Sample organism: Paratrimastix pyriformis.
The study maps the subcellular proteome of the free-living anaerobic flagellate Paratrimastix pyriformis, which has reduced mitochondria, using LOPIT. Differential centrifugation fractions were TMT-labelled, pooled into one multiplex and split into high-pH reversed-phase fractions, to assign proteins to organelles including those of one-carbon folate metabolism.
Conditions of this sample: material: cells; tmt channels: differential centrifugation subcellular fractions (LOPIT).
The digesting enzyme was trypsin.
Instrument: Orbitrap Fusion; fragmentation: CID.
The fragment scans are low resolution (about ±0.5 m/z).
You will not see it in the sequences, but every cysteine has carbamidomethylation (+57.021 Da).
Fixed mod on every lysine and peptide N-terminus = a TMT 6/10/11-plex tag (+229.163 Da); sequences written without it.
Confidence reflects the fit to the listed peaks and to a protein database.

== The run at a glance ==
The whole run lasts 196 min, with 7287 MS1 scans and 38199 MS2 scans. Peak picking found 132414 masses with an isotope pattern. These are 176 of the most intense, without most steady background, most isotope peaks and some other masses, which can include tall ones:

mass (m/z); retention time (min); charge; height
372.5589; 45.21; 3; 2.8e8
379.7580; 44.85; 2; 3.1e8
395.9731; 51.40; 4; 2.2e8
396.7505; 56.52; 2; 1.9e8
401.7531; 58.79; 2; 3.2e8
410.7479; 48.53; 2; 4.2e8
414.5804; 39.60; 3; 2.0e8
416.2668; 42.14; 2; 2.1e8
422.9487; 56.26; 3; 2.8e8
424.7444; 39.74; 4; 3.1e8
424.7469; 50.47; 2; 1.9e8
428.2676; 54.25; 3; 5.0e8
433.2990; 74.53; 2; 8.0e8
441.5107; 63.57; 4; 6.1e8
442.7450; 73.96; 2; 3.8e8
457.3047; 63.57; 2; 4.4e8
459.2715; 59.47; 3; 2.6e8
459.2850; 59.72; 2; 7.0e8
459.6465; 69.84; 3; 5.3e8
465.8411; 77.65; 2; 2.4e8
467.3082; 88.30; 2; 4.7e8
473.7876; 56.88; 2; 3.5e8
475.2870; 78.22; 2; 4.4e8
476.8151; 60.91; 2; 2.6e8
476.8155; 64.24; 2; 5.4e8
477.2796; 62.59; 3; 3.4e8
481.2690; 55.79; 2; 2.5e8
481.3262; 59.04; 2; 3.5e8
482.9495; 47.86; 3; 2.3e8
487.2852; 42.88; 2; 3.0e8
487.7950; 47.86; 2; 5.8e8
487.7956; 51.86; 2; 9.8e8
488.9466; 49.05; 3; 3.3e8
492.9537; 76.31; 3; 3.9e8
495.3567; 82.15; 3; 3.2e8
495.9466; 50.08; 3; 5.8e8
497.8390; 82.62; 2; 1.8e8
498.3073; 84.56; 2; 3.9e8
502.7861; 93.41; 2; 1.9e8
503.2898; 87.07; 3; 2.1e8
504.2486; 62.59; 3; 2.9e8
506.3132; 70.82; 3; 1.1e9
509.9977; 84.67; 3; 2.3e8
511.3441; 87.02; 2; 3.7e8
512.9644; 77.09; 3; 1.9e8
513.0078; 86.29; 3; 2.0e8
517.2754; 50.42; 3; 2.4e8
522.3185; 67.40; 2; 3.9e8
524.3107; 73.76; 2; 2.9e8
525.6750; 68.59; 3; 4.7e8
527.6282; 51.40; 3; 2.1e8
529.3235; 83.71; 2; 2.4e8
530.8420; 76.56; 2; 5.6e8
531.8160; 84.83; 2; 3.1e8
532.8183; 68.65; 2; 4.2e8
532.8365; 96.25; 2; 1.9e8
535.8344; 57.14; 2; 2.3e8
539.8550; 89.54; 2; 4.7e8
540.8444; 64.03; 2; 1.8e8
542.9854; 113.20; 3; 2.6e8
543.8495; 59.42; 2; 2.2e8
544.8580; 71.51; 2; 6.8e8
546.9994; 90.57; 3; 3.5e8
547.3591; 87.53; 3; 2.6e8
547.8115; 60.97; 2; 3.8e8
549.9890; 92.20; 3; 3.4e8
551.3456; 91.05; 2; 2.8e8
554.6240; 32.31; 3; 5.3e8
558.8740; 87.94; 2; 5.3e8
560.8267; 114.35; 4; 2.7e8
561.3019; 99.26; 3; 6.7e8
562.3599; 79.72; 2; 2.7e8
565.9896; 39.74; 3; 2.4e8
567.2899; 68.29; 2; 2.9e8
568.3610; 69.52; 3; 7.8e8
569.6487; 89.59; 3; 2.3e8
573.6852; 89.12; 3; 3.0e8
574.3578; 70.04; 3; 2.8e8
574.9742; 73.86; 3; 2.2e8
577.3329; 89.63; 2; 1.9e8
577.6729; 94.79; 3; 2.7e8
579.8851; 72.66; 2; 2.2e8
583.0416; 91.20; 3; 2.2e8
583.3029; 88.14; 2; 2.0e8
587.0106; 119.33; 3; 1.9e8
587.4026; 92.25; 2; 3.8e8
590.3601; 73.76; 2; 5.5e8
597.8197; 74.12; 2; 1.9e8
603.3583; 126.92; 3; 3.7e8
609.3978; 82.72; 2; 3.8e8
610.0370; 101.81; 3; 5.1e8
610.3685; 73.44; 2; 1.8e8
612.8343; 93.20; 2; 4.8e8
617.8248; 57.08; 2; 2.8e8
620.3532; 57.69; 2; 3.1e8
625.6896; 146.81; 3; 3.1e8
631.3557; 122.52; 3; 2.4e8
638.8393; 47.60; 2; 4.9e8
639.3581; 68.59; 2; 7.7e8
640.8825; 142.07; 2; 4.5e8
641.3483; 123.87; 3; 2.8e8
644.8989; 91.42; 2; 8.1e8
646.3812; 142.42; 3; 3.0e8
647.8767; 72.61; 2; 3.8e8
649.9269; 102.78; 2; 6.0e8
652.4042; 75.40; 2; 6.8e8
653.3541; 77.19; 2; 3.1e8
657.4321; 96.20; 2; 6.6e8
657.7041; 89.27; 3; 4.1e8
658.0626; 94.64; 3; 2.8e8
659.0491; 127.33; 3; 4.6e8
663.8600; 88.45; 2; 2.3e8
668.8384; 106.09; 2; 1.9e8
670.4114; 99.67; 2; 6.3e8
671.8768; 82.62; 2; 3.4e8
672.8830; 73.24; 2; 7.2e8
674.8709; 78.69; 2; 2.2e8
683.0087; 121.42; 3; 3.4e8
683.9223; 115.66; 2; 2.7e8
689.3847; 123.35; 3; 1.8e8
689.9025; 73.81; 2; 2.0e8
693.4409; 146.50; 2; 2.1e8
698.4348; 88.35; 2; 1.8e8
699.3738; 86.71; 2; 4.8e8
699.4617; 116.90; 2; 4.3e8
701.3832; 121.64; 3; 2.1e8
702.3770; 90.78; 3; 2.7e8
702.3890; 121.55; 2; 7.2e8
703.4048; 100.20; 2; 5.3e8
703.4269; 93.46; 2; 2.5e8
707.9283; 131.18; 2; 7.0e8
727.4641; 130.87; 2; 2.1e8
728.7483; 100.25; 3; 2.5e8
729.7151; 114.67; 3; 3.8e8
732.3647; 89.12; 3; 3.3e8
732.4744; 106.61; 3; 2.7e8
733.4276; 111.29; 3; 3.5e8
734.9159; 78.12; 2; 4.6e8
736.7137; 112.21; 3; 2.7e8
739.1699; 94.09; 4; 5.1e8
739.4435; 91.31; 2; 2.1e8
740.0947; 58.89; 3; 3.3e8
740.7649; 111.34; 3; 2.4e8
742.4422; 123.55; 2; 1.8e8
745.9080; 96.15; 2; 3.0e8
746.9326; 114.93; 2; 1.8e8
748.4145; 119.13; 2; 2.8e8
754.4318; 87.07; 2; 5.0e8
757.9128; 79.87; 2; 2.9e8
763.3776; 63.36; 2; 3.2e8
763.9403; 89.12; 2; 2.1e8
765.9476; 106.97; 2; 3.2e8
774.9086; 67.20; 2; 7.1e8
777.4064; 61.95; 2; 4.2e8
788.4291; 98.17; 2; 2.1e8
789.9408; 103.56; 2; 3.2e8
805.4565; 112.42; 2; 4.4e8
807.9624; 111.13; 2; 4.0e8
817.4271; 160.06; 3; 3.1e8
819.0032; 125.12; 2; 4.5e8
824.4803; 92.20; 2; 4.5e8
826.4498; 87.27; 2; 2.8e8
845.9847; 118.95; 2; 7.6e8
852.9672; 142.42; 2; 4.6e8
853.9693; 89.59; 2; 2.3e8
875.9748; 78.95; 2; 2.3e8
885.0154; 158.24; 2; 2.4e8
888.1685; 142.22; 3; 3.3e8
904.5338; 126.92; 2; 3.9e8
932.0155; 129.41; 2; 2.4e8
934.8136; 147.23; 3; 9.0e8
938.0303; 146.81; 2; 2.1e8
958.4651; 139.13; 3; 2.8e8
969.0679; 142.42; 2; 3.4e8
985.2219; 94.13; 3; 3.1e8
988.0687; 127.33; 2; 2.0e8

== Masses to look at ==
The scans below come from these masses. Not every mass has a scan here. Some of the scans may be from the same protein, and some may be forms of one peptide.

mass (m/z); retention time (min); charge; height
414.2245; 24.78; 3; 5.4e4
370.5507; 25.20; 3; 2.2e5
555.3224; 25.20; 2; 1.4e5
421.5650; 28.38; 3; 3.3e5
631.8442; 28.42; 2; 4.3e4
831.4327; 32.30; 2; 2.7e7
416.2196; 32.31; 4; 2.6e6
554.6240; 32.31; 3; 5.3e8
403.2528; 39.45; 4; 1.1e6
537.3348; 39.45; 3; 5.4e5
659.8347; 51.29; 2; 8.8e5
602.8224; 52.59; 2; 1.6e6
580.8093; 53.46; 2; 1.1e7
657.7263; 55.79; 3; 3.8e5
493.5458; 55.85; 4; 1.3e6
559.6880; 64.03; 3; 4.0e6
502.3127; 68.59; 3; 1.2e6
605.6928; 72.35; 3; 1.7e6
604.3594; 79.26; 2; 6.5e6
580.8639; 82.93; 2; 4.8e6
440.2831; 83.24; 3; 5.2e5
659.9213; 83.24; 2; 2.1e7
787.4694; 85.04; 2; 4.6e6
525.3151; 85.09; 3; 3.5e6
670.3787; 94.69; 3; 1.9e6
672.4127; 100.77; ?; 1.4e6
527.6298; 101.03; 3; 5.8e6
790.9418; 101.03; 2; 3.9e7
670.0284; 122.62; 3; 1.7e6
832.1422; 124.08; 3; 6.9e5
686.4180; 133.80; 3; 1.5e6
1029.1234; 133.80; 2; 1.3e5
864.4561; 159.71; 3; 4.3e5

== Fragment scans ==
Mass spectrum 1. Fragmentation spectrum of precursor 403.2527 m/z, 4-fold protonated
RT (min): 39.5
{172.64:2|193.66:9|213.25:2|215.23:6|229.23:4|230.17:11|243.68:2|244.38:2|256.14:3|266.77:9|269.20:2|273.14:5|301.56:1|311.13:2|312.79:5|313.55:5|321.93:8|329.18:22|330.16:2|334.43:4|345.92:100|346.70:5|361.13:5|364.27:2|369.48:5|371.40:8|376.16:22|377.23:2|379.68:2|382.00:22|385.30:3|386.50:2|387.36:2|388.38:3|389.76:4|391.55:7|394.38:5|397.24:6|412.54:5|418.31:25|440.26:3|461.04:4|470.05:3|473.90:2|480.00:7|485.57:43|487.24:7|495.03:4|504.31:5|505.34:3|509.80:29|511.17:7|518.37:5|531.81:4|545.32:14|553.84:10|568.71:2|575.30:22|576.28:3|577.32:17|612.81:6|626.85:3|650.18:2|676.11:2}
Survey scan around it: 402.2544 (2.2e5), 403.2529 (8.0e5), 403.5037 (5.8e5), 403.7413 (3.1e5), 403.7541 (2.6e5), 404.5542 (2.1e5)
Peak identities:
y1: 376.16
y2: 504.31
y3: 575.30
y8^2: 577.32
y9^2: 612.81
b1^2: 193.66
b8^2: 553.84
b7^3 or y4^2: 345.92
b7-NH3^2 or b7-H2O^2: 509.80
b8-NH3^2 or b8-H2O^2: 545.32
y1 isotope: 377.23
y3 isotope: 576.28
Shortlist:
#1 RAPLRPDAQK (good)
Protein: Ribonuclease P/MRP protein subunit RPP20 (PAPYR_3059, A0ABQ8UTW7)

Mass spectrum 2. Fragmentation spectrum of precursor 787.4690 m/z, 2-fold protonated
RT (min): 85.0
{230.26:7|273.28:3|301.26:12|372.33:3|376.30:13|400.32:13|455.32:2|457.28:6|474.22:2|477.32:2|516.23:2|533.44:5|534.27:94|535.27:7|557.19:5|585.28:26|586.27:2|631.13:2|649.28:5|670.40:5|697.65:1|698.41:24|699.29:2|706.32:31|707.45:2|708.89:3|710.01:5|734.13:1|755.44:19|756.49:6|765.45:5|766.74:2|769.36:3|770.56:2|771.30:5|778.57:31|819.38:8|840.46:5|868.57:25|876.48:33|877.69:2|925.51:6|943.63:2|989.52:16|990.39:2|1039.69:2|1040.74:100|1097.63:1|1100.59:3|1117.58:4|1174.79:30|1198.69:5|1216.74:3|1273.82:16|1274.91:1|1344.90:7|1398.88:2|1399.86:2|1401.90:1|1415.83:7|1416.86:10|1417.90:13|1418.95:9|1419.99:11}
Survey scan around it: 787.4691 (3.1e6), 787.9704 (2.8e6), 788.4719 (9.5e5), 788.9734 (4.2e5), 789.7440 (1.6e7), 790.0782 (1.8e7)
Peak identities:
y1: 376.30
y2: 477.32
y3: 534.27
y4: 649.28
y5: 706.32
y6: 819.38
y7: 876.48
y8: 989.52
y9: 1117.58
y10: 1174.79
y11: 1273.82
b1: 301.26
b2: 400.32
b3: 457.28
b4: 585.28
b5: 698.41
b6: 755.44
b7: 868.57
b8: 925.51
b9: 1040.74
b10: 1097.63
b11: 1198.69
y3-H2O: 516.23
y9-NH3: 1100.59
a1: 273.28
a2: 372.33
a4: 557.19
a5: 670.40
a7: 840.46
parent-H2O^2: 778.57
y3 isotope: 535.27
b4 isotope: 586.27
b5 isotope: 699.29
y5 isotope: 707.45
b6 isotope: 756.49
y8 isotope: 990.39
y11 isotope: 1274.91
Shortlist:
#1 AVGQLGIGDGTK (firm)
Protein: Sulfurtransferase (PAPYR_10709, A0ABQ8U5C7)

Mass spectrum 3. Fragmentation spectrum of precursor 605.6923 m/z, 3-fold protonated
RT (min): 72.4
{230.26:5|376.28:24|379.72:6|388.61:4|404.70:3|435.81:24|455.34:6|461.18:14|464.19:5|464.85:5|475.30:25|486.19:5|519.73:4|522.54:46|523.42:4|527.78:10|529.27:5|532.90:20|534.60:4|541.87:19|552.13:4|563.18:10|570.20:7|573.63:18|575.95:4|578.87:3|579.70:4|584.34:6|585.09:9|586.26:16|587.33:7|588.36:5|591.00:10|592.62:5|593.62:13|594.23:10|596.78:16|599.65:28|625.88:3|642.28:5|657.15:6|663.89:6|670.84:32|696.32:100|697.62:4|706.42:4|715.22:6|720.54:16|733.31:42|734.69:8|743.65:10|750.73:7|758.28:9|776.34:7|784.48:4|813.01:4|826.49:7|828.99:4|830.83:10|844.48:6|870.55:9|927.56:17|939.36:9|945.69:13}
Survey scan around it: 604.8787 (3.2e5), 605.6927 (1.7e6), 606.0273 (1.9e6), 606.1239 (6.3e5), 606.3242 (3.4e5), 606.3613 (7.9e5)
Peak identities:
y1: 376.28
y2: 475.30
y4: 733.31
y5: 870.55
y5^2: 435.81
b3: 529.27
b6: 844.48
b7: 945.69
b8^2: 541.87
b10^2: 670.84
b11^2: 720.54
y7-H2O^2: 527.78
b7-H2O: 927.56
b8-H2O^2: 532.90
b5 or y11^2: 743.65
parent-H2O^3: 599.65
Shortlist:
#1 VVTLTTTHEEVK (firm)
Protein: 40S ribosomal protein S20 (PAPYR_1964, A0ABQ8UUI0)

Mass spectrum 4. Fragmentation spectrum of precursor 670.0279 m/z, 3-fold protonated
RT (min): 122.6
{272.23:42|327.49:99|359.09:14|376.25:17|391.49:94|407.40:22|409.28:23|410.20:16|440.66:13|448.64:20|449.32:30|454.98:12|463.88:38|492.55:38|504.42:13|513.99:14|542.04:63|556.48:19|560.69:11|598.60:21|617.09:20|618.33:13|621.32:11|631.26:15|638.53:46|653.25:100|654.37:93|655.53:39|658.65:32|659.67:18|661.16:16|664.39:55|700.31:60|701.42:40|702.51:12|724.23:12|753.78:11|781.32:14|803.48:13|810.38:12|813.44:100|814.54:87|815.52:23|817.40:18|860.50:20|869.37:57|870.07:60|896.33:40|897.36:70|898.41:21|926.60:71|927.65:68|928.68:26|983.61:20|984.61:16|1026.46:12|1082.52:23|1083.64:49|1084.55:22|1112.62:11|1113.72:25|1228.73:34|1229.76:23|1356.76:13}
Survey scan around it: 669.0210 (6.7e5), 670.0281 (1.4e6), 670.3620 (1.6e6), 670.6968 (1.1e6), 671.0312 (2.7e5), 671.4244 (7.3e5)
Peak identities:
y2: 272.23
y3: 409.28
y5: 653.25
y6: 724.23
y7: 781.32
y8: 896.33
y8^2: 448.64
y10: 1082.52
y10^2: 542.04
y11^2: 598.60
b1: 359.09
b4: 700.31
b5: 813.44
b6: 926.60
b7: 983.61
b8: 1112.62
b14^2: 869.37
b7 isotope: 984.61
Shortlist:
#1 EIIDLIGEN[Deamidated]GAPFHPR (firm)
Protein: YjjI family glycine radical enzyme (PAPYR_3993, A0ABQ8UL40)

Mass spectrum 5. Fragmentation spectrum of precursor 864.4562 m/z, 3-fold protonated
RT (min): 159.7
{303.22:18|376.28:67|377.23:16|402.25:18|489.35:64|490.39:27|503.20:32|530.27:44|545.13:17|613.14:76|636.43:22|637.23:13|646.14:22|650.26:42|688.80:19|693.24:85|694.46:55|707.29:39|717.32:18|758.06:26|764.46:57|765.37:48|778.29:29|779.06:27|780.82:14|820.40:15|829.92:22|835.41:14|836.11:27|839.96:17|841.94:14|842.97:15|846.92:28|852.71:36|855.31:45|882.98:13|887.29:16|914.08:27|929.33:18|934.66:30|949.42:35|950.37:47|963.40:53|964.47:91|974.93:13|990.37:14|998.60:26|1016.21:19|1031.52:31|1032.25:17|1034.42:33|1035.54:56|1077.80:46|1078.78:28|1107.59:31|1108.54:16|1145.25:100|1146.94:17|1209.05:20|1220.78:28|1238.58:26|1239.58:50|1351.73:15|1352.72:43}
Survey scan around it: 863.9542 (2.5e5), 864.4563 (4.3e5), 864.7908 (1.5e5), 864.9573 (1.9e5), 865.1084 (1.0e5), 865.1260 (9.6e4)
Peak identities:
y2: 303.22
y3: 402.25
y4: 530.27
y7: 887.29
y14^2: 842.97
b4: 650.26
b5: 707.29
b6: 820.40
b9: 1107.59
b10: 1220.78
b14^2: 852.71
b16^2: 974.93
b17^2: 1031.52
b19^2: 1145.25
b20^2: 1209.05
b8-H2O: 990.37
b9 isotope: 1108.54
Shortlist:
#1 AEYGGLSTVIQDLQDEIQVQR (firm)
Protein: Flagella associated protein (PAPYR_3879, A0ABQ8ULT4)

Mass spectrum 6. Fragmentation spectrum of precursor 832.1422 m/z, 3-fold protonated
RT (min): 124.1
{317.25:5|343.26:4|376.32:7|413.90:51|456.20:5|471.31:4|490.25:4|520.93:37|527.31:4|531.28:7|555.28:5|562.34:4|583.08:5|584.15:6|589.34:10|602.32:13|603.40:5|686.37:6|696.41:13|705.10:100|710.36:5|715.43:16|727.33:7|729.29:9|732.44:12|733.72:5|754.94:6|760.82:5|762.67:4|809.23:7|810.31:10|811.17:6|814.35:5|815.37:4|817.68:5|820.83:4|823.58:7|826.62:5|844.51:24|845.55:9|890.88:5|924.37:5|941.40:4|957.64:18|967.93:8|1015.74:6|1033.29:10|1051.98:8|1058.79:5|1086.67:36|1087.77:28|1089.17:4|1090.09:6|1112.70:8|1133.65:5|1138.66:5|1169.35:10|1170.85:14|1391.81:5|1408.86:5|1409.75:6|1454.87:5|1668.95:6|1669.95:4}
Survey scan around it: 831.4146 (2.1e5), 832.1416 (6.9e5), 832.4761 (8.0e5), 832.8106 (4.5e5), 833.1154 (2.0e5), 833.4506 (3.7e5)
Peak identities:
y4: 527.31
y7^2: 413.90
y8: 941.40
y8^2: 471.31
y9^2: 520.93
y13: 1408.86
y13^2: 705.10
y19^2: 1033.29
y20^2: 1090.09
b1: 317.25
b3: 531.28
b4: 602.32
b5: 715.43
b6: 844.51
b7: 957.64
b8: 1086.67
b12: 1454.87
b14: 1668.95
y6-NH3: 710.36
b4 isotope: 603.40
b6 isotope: 845.55
b8 isotope: 1087.77
b14 isotope: 1669.95
Shortlist:
#1 SITAIEIEPGVDVDVTVVRPR (firm)
Protein: 40S ribosomal protein S20 (PAPYR_1964, A0ABQ8UUI0)

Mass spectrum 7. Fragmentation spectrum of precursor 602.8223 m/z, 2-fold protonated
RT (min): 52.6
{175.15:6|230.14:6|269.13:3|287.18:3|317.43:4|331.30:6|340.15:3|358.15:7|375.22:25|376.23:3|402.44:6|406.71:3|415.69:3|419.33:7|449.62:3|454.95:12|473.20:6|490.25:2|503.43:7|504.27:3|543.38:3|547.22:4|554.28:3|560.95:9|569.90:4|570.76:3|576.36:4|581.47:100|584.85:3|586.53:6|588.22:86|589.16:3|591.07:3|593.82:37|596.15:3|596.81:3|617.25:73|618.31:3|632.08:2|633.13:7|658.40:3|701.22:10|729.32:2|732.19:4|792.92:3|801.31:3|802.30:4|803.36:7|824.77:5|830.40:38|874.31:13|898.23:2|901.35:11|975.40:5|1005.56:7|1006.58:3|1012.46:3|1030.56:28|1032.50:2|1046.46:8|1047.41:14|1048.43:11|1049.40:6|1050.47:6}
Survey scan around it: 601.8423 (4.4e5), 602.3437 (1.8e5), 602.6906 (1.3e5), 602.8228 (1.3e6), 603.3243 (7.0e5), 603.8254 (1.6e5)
Peak identities:
y1: 175.15
y3: 375.22
y5: 617.25
y6: 732.19
y7: 803.36
y8: 874.31
b1: 331.30
b3: 473.20
b4: 588.22
b5: 701.22
b6: 830.40
b7: 901.35
b8: 1030.56
b8-H2O: 1012.46
parent-H2O^2: 593.82
y3 isotope: 376.23
b4 isotope: 589.16
y5 isotope: 618.31
Shortlist:
#1 TAADLEAER (firm)
Protein: Flagella associated protein (PAPYR_3879, A0ABQ8ULT4)

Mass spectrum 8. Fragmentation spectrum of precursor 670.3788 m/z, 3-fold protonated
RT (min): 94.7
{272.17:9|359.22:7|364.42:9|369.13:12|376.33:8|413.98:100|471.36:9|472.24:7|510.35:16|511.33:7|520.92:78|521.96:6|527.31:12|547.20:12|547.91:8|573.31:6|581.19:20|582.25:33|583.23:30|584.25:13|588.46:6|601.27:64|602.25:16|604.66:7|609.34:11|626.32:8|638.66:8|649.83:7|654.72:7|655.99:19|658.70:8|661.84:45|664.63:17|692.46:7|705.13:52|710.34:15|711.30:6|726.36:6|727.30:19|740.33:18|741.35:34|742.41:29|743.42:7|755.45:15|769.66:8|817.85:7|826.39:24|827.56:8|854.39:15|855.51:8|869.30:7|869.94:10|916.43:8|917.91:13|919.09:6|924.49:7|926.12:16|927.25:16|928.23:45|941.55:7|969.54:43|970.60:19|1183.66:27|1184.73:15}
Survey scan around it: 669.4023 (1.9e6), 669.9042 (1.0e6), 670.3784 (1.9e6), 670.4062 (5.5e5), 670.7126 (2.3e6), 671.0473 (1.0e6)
Relative to scan 6, the neutral mass is about 485.29 Da lighter. Shared peaks include that scan's y4, y7^2, y8, y8^2, y9^2 and y13^2. Shifted by that mass: scan 6's b6 to 359.22 (b1 here), b8 to 601.27 (b3 here), b12 to 969.54 (b7 here), b14 to 1183.66 (b9 here).
Peak identities:
y2: 272.17
y4: 527.31
y5: 626.32
y6: 727.30
y6^2: 364.42
y7^2: 413.98
y8: 941.55
y8^2: 471.36
y9^2: 520.92
y13^2: 705.13
y14^2: 769.66
b1: 359.22
b3: 601.27
b5: 755.45
b6: 854.39
b7: 969.54
b9: 1183.66
b11^2: 692.46
b14^2: 869.94
b15^2: 917.91
y4-NH3: 510.35
y5-NH3: 609.34
y6-NH3: 710.34
y8-NH3: 924.49
a3: 573.31
parent-H2O^3: 664.63
y4-NH3 isotope: 511.33
b3 isotope: 602.25
y6-NH3 isotope: 711.30
b6 isotope: 855.51
b7 isotope: 970.60
b9 isotope: 1184.73
Shortlist:
#1 EIEPGVDVDVTVVRPR (firm)
Protein: 40S ribosomal protein S20 (PAPYR_1964, A0ABQ8UUI0)

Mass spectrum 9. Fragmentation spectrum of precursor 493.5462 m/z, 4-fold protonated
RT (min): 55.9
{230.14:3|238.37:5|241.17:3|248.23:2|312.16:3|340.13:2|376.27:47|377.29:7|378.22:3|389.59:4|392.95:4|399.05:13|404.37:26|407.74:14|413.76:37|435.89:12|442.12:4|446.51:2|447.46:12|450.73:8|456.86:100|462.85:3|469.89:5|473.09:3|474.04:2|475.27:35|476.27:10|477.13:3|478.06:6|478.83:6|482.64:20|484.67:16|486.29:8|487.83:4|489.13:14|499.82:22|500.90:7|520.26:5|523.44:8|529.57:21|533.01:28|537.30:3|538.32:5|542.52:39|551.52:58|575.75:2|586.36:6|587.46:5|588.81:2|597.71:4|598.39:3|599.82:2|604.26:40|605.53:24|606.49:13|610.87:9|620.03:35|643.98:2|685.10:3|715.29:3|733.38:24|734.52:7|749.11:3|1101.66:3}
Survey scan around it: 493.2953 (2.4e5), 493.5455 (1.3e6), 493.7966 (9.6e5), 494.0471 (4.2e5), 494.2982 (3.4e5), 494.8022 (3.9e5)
Against scan 3, this peptide measures about 156.10 Da heavier. The peaks in common include scan 3's y1, y2, y4 and y5^2. Shifted by that mass, divided by the ion's charge: that scan's b7 to 1101.66 (b8 here), b8^2 to 620.03 (b9^2 here), b10^2 to 749.11 (b11^2 here).
Peak identities:
y1: 376.27
y2: 475.27
y3: 604.26
y4: 733.38
y5^2: 435.89
y6^2: 486.29
y9^2: 643.98
y12^3: 529.57
b8: 1101.66
b8^2: 551.52
b9^2: 620.03
b9^3: 413.76
b10^3: 456.86
b11^2: 749.11
b11^3: 499.82
b12^3: 533.01
y3-H2O: 586.36
y4-H2O: 715.29
b8-H2O^2: 542.52
b9-H2O^2: 610.87
parent-H2O^4: 489.13
y1 isotope: 377.29
y2 isotope: 476.27
y4 isotope: 734.52
Shortlist:
#1 RVVTLTTTHEEVK (firm)
Protein: 40S ribosomal protein S20 (PAPYR_1964, A0ABQ8UUI0)

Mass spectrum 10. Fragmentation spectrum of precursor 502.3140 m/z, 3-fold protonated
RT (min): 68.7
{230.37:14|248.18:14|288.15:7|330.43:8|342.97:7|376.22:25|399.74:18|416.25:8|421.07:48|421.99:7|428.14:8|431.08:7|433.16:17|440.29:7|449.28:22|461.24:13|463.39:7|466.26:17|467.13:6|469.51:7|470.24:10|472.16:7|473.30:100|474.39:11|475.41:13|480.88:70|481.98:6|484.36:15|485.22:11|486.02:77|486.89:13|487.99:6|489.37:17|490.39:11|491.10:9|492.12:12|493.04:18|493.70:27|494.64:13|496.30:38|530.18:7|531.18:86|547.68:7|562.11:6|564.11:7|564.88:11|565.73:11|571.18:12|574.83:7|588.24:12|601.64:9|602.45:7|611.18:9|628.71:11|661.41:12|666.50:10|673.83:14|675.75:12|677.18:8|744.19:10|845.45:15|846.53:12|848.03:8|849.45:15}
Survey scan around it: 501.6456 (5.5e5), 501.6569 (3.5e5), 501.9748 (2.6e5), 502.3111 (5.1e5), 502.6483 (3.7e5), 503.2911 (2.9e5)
Peak identities: nothing assigned
Shortlist: none found

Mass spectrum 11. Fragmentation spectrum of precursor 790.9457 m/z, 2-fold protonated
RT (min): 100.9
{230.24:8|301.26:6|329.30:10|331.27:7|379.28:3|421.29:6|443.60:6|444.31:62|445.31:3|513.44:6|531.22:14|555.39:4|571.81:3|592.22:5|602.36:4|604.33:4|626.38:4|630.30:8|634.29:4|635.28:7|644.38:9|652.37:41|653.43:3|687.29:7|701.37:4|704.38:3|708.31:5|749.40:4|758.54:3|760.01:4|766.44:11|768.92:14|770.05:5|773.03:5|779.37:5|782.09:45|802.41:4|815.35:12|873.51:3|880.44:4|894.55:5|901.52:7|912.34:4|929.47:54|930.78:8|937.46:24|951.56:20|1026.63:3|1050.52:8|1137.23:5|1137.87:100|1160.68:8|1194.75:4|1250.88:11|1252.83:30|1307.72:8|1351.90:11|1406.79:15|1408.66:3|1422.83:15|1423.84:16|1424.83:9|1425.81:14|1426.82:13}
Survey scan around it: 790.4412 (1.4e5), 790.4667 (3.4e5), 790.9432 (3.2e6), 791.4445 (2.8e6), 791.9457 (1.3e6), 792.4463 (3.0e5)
Peak identities:
y3: 421.29
y6: 708.31
y7: 779.37
y8: 880.44
y9: 937.46
y10: 1050.52
y12: 1250.88
b1: 331.27
b2: 444.31
b3: 531.22
b4: 644.38
b5: 701.37
b6: 802.41
b7: 873.51
b10: 1160.68
b11: 1307.72
b12: 1406.79
y5-NH3: 634.29
b3-H2O: 513.44
b4-H2O: 626.38
parent-H2O^2: 782.09
b2 isotope: 445.31
Shortlist:
#1 TLSIGTAGTEFVR (firm)
Protein: YjjI family glycine radical enzyme (PAPYR_3993, A0ABQ8UL40)

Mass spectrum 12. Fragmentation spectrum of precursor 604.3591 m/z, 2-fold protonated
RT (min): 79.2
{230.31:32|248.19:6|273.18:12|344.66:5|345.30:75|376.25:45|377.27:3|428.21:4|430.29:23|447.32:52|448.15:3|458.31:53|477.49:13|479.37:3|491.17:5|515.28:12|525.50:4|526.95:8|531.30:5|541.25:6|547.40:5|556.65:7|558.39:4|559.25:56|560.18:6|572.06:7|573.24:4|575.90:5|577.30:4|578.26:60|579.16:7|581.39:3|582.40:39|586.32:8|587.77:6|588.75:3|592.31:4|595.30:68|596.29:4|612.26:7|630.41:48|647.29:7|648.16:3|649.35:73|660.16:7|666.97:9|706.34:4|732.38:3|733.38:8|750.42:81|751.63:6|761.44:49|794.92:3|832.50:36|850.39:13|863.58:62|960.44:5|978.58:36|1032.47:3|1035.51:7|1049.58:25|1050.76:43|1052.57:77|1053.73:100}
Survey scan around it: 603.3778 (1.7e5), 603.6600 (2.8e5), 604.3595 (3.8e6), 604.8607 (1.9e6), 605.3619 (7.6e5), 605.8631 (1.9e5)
Peak identities:
y1: 376.25
y2: 447.32
y3: 578.26
y4: 649.35
y5: 750.42
y6: 863.58
b1: 345.30
b2: 458.31
b3: 559.25
b4: 630.41
b5: 761.44
b6: 832.50
y5-H2O: 732.38
b3-H2O: 541.25
a3: 531.30
a2 or y2-NH3: 430.29
parent-H2O^2: 595.30
y1 isotope: 377.27
y2 isotope: 448.15
b3 isotope: 560.18
y3 isotope: 579.16
Shortlist:
#1 DLTAMAK (firm)
Protein: Small nuclear ribonucleoprotein Sm D1 (PAPYR_10527, A0ABQ8UAQ5)

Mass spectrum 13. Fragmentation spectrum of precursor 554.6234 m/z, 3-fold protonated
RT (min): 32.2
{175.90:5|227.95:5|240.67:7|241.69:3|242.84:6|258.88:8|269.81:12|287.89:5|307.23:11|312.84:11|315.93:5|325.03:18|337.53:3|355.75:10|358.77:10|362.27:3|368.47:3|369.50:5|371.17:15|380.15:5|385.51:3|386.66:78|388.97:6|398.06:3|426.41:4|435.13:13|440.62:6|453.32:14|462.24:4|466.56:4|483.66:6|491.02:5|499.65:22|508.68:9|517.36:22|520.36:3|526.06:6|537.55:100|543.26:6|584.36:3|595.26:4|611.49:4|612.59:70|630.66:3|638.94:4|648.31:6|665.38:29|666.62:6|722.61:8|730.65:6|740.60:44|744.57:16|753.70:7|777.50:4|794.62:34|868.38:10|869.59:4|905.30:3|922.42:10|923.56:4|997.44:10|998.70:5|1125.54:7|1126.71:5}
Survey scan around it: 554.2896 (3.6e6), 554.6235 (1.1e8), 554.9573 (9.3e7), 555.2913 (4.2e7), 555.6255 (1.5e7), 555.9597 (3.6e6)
Peak identities:
y4: 537.55
y5: 665.38
y6: 794.62
y6^2: 398.06
y7: 922.42
y8^2: 526.06
y10^2: 638.94
b2: 386.66
b3: 483.66
b4: 612.59
b5: 740.60
b5^2: 371.17
b6^2: 435.13
b7^2: 499.65
b11^2: 744.57
b2-H2O: 368.47
b5-H2O: 722.61
y7 isotope: 923.56
Shortlist:
#1 GVPEQQEQPQHR (firm)
Protein: 40S ribosomal protein S20 (PAPYR_1964, A0ABQ8UUI0)

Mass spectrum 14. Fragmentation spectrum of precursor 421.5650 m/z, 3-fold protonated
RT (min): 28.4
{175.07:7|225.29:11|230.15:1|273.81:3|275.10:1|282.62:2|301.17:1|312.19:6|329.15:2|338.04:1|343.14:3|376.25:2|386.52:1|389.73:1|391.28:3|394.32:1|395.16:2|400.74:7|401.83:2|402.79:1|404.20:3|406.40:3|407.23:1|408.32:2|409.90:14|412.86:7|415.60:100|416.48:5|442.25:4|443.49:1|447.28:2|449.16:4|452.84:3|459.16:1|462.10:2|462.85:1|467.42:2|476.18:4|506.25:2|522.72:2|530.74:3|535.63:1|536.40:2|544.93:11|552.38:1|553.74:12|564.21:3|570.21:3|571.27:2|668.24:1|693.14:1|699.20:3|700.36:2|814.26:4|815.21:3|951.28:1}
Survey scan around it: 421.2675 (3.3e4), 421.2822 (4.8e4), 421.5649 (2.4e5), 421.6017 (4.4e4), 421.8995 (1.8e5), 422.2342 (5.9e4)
Peak identities:
y1: 175.07
y2: 312.19
y3: 449.16
y3^2: 225.29
y4: 564.21
y4^2: 282.62
b1: 329.15
b2: 442.25
b3: 570.21
b5: 814.26
b6^2: 476.18
b7^2: 544.93
parent-H2O^3: 415.60
Shortlist:
#1 VLQEDHHR (firm)
Protein: Flagella associated protein (PAPYR_3879, A0ABQ8ULT4)

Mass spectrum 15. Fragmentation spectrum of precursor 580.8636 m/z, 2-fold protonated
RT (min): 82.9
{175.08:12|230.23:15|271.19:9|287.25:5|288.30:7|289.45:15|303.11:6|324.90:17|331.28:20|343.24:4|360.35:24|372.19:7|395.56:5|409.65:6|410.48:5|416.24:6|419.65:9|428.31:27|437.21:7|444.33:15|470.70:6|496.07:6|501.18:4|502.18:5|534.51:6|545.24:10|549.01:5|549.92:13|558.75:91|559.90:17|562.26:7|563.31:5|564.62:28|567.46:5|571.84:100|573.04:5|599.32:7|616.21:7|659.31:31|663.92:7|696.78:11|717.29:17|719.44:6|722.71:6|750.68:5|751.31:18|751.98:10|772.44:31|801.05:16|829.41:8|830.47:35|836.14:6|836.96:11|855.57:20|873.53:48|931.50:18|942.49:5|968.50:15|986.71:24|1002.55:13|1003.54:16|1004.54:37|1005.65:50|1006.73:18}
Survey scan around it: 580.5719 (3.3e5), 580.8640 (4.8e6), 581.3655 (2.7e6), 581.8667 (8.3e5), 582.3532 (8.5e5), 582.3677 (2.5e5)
Peak identities:
y1: 175.08
y2: 288.30
y4: 502.18
y5: 616.21
y6: 717.29
y7: 830.47
b1: 331.28
b2: 444.33
b3: 545.24
b4: 659.31
b5: 772.44
b6: 873.53
b7: 986.71
y2-NH3: 271.19
y3-NH3: 372.19
y5-NH3: 599.32
b6-H2O: 855.57
b7-H2O: 968.50
a1: 303.11
a2: 416.24
parent-H2O^2: 571.84
Shortlist:
#1 TITNLTLR (firm)
Protein: YjjI family glycine radical enzyme (PAPYR_3993, A0ABQ8UL40)

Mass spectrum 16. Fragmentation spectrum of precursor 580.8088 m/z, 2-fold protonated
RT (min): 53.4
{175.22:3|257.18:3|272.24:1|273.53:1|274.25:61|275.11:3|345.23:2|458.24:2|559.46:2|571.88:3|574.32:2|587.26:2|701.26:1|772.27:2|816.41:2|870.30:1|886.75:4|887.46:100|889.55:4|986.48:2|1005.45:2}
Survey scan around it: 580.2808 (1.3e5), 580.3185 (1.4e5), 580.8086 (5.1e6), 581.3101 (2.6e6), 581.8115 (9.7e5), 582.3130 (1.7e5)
Peak identities:
y1: 175.22
y2: 274.25
y5: 574.32
y7: 816.41
b1: 345.23
b2: 458.24
b3: 587.26
b4: 701.26
b6: 887.46
b7: 986.48
y2-NH3: 257.18
parent-H2O^2: 571.88
Shortlist:
#1 DLENADVR (firm)
Protein: Uncharacterized protein (PAPYR_1066, A0ABQ8UTG9)

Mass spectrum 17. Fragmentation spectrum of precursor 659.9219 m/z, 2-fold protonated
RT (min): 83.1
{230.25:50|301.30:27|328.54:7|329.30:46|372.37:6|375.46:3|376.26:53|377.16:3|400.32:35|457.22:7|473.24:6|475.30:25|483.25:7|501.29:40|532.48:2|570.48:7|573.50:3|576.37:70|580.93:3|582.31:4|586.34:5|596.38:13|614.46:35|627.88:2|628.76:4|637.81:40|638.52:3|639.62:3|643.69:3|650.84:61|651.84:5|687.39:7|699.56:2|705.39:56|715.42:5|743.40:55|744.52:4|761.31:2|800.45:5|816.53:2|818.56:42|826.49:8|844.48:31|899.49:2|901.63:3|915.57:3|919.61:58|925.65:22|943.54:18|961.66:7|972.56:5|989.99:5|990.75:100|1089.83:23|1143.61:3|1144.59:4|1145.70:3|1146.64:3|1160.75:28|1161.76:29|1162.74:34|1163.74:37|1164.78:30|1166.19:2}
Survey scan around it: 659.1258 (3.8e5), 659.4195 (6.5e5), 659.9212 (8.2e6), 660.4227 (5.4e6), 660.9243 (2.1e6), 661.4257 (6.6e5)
Peak identities:
y1: 376.26
y2: 475.30
y3: 576.37
y4: 705.39
y5: 818.56
y6: 919.61
y7: 990.75
b1: 329.30
b2: 400.32
b3: 501.29
b4: 614.46
b5: 743.40
b6: 844.48
b7: 943.54
y2-H2O: 457.22
y4-H2O: 687.39
y5-H2O: 800.45
y6-H2O: 901.63
y7-H2O: 972.56
b3-H2O: 483.25
b4-H2O: 596.38
b6-H2O: 826.49
b7-H2O: 925.65
a1: 301.30
a3: 473.24
a5: 715.42
a6: 816.53
a7: 915.57
parent-H2O^2: 650.84
y1 isotope: 377.16
b5 isotope: 744.52
Shortlist:
#1 VATLETVK (firm)
Protein: Sulfurtransferase (PAPYR_10709, A0ABQ8U5C7)

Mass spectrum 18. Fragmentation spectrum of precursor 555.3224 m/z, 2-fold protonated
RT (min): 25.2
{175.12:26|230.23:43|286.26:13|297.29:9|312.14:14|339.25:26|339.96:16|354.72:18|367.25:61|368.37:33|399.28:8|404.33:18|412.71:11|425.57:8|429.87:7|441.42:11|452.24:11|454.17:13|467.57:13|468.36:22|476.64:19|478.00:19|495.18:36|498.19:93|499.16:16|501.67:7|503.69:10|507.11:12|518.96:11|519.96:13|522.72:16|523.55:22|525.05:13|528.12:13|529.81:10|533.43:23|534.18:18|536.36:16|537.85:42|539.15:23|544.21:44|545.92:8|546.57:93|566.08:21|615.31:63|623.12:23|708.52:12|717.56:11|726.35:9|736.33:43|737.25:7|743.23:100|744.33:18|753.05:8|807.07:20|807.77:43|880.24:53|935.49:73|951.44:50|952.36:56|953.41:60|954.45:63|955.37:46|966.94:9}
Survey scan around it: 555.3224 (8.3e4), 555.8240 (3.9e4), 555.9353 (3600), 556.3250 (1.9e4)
Peak identities:
y1: 175.12
y5: 544.21
y6: 615.31
y7: 743.23
b1: 367.25
b2: 495.18
b3: 566.08
b4: 623.12
b5: 736.33
b7: 935.49
y7-NH3: 726.35
a1: 339.25
parent-H2O^2: 546.57
b5 isotope: 737.25
y7 isotope: 744.33
Shortlist:
#1 HQAGLAQR (firm)
Protein: Flagella associated protein (PAPYR_3879, A0ABQ8ULT4)

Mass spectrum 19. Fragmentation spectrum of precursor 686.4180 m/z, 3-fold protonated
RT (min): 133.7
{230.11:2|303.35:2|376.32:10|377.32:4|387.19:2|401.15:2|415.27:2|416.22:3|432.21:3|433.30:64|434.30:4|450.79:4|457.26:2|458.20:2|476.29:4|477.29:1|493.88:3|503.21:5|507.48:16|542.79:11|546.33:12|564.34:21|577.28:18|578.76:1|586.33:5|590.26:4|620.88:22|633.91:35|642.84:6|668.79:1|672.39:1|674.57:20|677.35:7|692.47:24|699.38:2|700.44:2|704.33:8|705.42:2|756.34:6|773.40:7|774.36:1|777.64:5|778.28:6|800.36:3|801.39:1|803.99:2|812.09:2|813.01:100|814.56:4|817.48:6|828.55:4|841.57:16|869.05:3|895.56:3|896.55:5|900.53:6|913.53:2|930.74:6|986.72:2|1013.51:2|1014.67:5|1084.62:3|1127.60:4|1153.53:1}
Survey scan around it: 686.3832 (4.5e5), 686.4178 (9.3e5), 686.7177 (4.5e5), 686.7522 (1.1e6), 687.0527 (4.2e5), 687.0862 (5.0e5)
Peak identities:
y1: 376.32
y2: 433.30
y4: 674.57
b6: 900.53
b7^2: 507.48
b8: 1084.62
b8^2: 542.79
b9^2: 586.33
b10^2: 642.84
b11^2: 692.47
b13^2: 813.01
y10-NH3^2: 620.88
b9-H2O^2: 577.28
b10-H2O^2: 633.91
a2: 432.21
y3 or a3: 546.33
y2 isotope: 434.30
Shortlist:
#1 ETNQVVLASLVQLGK (firm)
Protein: Flagella associated protein (PAPYR_3879, A0ABQ8ULT4)

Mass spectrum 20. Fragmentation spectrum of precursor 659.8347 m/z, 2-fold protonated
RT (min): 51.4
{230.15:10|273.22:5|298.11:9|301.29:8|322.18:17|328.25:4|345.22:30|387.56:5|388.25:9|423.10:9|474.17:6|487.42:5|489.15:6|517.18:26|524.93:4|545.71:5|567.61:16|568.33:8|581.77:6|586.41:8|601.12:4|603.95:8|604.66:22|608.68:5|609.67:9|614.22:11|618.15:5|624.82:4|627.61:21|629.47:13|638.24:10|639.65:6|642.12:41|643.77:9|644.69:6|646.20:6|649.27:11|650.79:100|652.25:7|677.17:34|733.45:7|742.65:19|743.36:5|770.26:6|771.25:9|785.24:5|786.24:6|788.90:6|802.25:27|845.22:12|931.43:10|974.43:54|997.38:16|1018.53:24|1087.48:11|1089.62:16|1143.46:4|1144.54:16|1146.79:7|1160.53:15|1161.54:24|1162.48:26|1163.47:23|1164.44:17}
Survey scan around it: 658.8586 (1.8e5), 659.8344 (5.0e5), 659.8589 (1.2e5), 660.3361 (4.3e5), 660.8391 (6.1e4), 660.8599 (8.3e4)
Peak identities:
y3: 345.22
y4: 474.17
y6: 642.12
y7: 802.25
y8: 931.43
y9: 1018.53
b1: 301.29
b2: 388.25
b3: 517.18
b4: 677.17
b6: 845.22
b7: 974.43
b8: 1087.48
b9: 1144.54
y3-NH3: 328.25
y7-NH3: 785.24
a3: 489.15
a4: 649.27
parent-H2O^2: 650.79
Shortlist:
#1 ASECPAELGR (firm)
Protein: Sulfurtransferase (PAPYR_10709, A0ABQ8U5C7)

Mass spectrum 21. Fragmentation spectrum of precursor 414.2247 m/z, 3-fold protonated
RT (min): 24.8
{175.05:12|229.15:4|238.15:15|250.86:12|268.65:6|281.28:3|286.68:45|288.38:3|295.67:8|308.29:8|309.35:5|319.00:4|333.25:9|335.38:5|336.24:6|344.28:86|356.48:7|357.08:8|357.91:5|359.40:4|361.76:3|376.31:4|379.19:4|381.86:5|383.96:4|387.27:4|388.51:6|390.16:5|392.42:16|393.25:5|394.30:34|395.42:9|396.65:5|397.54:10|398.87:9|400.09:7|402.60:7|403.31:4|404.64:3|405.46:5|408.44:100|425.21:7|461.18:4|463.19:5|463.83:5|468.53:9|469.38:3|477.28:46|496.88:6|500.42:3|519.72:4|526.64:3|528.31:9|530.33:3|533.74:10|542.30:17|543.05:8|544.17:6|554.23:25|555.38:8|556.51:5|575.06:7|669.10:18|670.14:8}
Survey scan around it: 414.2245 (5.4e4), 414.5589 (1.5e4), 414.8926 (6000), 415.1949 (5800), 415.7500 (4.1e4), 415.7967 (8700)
Peak identities:
y1: 175.05
y3: 425.21
y5: 669.10
b3^2: 286.68
b4^2: 344.28
b6^2: 477.28
b7^2: 533.74
y4 or b3-H2O: 554.23
parent-H2O^3: 408.44
y5 isotope: 670.14
Shortlist:
#1 RADDEHLR (good)
Protein: Flagella associated protein (PAPYR_3879, A0ABQ8ULT4)

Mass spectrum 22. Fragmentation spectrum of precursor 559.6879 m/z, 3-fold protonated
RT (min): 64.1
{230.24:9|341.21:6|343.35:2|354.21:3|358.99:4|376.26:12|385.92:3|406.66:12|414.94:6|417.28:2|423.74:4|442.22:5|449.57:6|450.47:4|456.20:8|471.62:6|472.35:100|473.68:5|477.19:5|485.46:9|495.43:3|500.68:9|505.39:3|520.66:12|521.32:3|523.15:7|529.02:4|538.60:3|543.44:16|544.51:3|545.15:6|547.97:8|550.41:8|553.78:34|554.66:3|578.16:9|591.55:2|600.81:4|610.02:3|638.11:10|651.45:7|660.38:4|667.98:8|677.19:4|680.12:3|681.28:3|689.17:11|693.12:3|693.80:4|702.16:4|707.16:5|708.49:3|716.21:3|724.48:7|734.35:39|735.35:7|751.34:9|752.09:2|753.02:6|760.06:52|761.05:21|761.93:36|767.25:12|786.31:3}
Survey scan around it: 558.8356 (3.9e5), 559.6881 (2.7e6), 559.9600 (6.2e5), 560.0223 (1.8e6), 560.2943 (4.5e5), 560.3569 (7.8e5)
Peak identities:
y1: 376.26
y5: 734.35
b1: 343.35
b4^2: 472.35
b5^2: 500.68
parent-H2O^3: 553.78
y5 isotope: 735.35
Shortlist:
#1 LKQDGLSTK (good)
Protein: G-protein coupled receptors family 2 profile 2 domain-containing protein (PAPYR_5800, A0ABQ8UNV7)

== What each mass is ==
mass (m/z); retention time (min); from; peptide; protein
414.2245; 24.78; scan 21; RADDEHLR; Flagella associated protein (A0ABQ8ULT4)
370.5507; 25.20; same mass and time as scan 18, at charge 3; HQAGLAQR; Flagella associated protein (A0ABQ8ULT4)
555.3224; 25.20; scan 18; HQAGLAQR; Flagella associated protein (A0ABQ8ULT4)
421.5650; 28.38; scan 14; VLQEDHHR; Flagella associated protein (A0ABQ8ULT4)
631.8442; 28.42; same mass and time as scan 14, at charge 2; VLQEDHHR; Flagella associated protein (A0ABQ8ULT4)
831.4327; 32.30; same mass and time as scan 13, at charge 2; GVPEQQEQPQHR; 40S ribosomal protein S20 (A0ABQ8UUI0)
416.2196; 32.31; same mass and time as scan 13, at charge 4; GVPEQQEQPQHR; 40S ribosomal protein S20 (A0ABQ8UUI0)
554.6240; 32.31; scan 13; GVPEQQEQPQHR; 40S ribosomal protein S20 (A0ABQ8UUI0)
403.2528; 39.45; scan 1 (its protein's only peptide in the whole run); RAPLRPDAQK; Ribonuclease P/MRP protein subunit RPP20 (A0ABQ8UTW7) (rests on one peptide)
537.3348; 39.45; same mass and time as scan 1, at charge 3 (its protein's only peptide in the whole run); RAPLRPDAQK; Ribonuclease P/MRP protein subunit RPP20 (A0ABQ8UTW7) (rests on one peptide)
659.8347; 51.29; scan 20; ASECPAELGR; Sulfurtransferase (A0ABQ8U5C7)
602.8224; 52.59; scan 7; TAADLEAER; Flagella associated protein (A0ABQ8ULT4)
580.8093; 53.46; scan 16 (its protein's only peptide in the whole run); DLENADVR; Uncharacterized protein (A0ABQ8UTG9) (rests on one peptide)
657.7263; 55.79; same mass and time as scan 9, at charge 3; RVVTLTTTHEEVK; 40S ribosomal protein S20 (A0ABQ8UUI0)
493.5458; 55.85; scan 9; RVVTLTTTHEEVK; 40S ribosomal protein S20 (A0ABQ8UUI0)
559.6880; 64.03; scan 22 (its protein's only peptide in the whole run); LKQDGLSTK; G-protein coupled receptors family 2 profile 2 domain-containing protein (A0ABQ8UNV7) (rests on one peptide)
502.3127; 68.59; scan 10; unassigned; -
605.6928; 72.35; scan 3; VVTLTTTHEEVK; 40S ribosomal protein S20 (A0ABQ8UUI0)
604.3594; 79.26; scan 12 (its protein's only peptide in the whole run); DLTAMAK; Small nuclear ribonucleoprotein Sm D1 (A0ABQ8UAQ5) (rests on one peptide)
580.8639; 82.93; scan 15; TITNLTLR; YjjI family glycine radical enzyme (A0ABQ8UL40)
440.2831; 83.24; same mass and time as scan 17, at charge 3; VATLETVK; Sulfurtransferase (A0ABQ8U5C7)
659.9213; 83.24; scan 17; VATLETVK; Sulfurtransferase (A0ABQ8U5C7)
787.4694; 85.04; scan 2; AVGQLGIGDGTK; Sulfurtransferase (A0ABQ8U5C7)
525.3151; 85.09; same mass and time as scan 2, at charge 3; AVGQLGIGDGTK; Sulfurtransferase (A0ABQ8U5C7)
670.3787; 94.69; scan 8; EIEPGVDVDVTVVRPR; 40S ribosomal protein S20 (A0ABQ8UUI0)
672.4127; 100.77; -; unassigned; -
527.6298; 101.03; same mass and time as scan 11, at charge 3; TLSIGTAGTEFVR; YjjI family glycine radical enzyme (A0ABQ8UL40)
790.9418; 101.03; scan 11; TLSIGTAGTEFVR; YjjI family glycine radical enzyme (A0ABQ8UL40)
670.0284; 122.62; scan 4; EIIDLIGEN[Deamidated]GAPFHPR; YjjI family glycine radical enzyme (A0ABQ8UL40)
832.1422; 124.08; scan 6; SITAIEIEPGVDVDVTVVRPR; 40S ribosomal protein S20 (A0ABQ8UUI0)
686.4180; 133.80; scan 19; ETNQVVLASLVQLGK; Flagella associated protein (A0ABQ8ULT4)
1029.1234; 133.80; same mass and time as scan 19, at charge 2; ETNQVVLASLVQLGK; Flagella associated protein (A0ABQ8ULT4)
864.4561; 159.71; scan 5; AEYGGLSTVIQDLQDEIQVQR; Flagella associated protein (A0ABQ8ULT4)

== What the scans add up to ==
- Scans 2, 17 and 20: 3 peptides of Sulfurtransferase (PAPYR_10709, A0ABQ8U5C7). These scans cover residues 226-237, 301-308 and 422-431 of its 530 residues.
- Scans 3, 6, 8, 9 and 13: 5 peptides of 40S ribosomal protein S20 (PAPYR_1964, A0ABQ8UUI0). These scans cover residues 11-22 and 96-129 of its 133 residues.
- Scans 4, 11 and 15: 3 peptides of YjjI family glycine radical enzyme (PAPYR_3993, A0ABQ8UL40). These scans cover residues 74-89, 200-207 and 502-514 of its 560 residues.
- Scans 5, 7, 14, 18, 19 and 21: 6 peptides of Flagella associated protein (PAPYR_3879, A0ABQ8ULT4). These scans cover residues 371-391, 425-432, 458-465, 694-701, 839-847 and 938-952 of its 973 residues.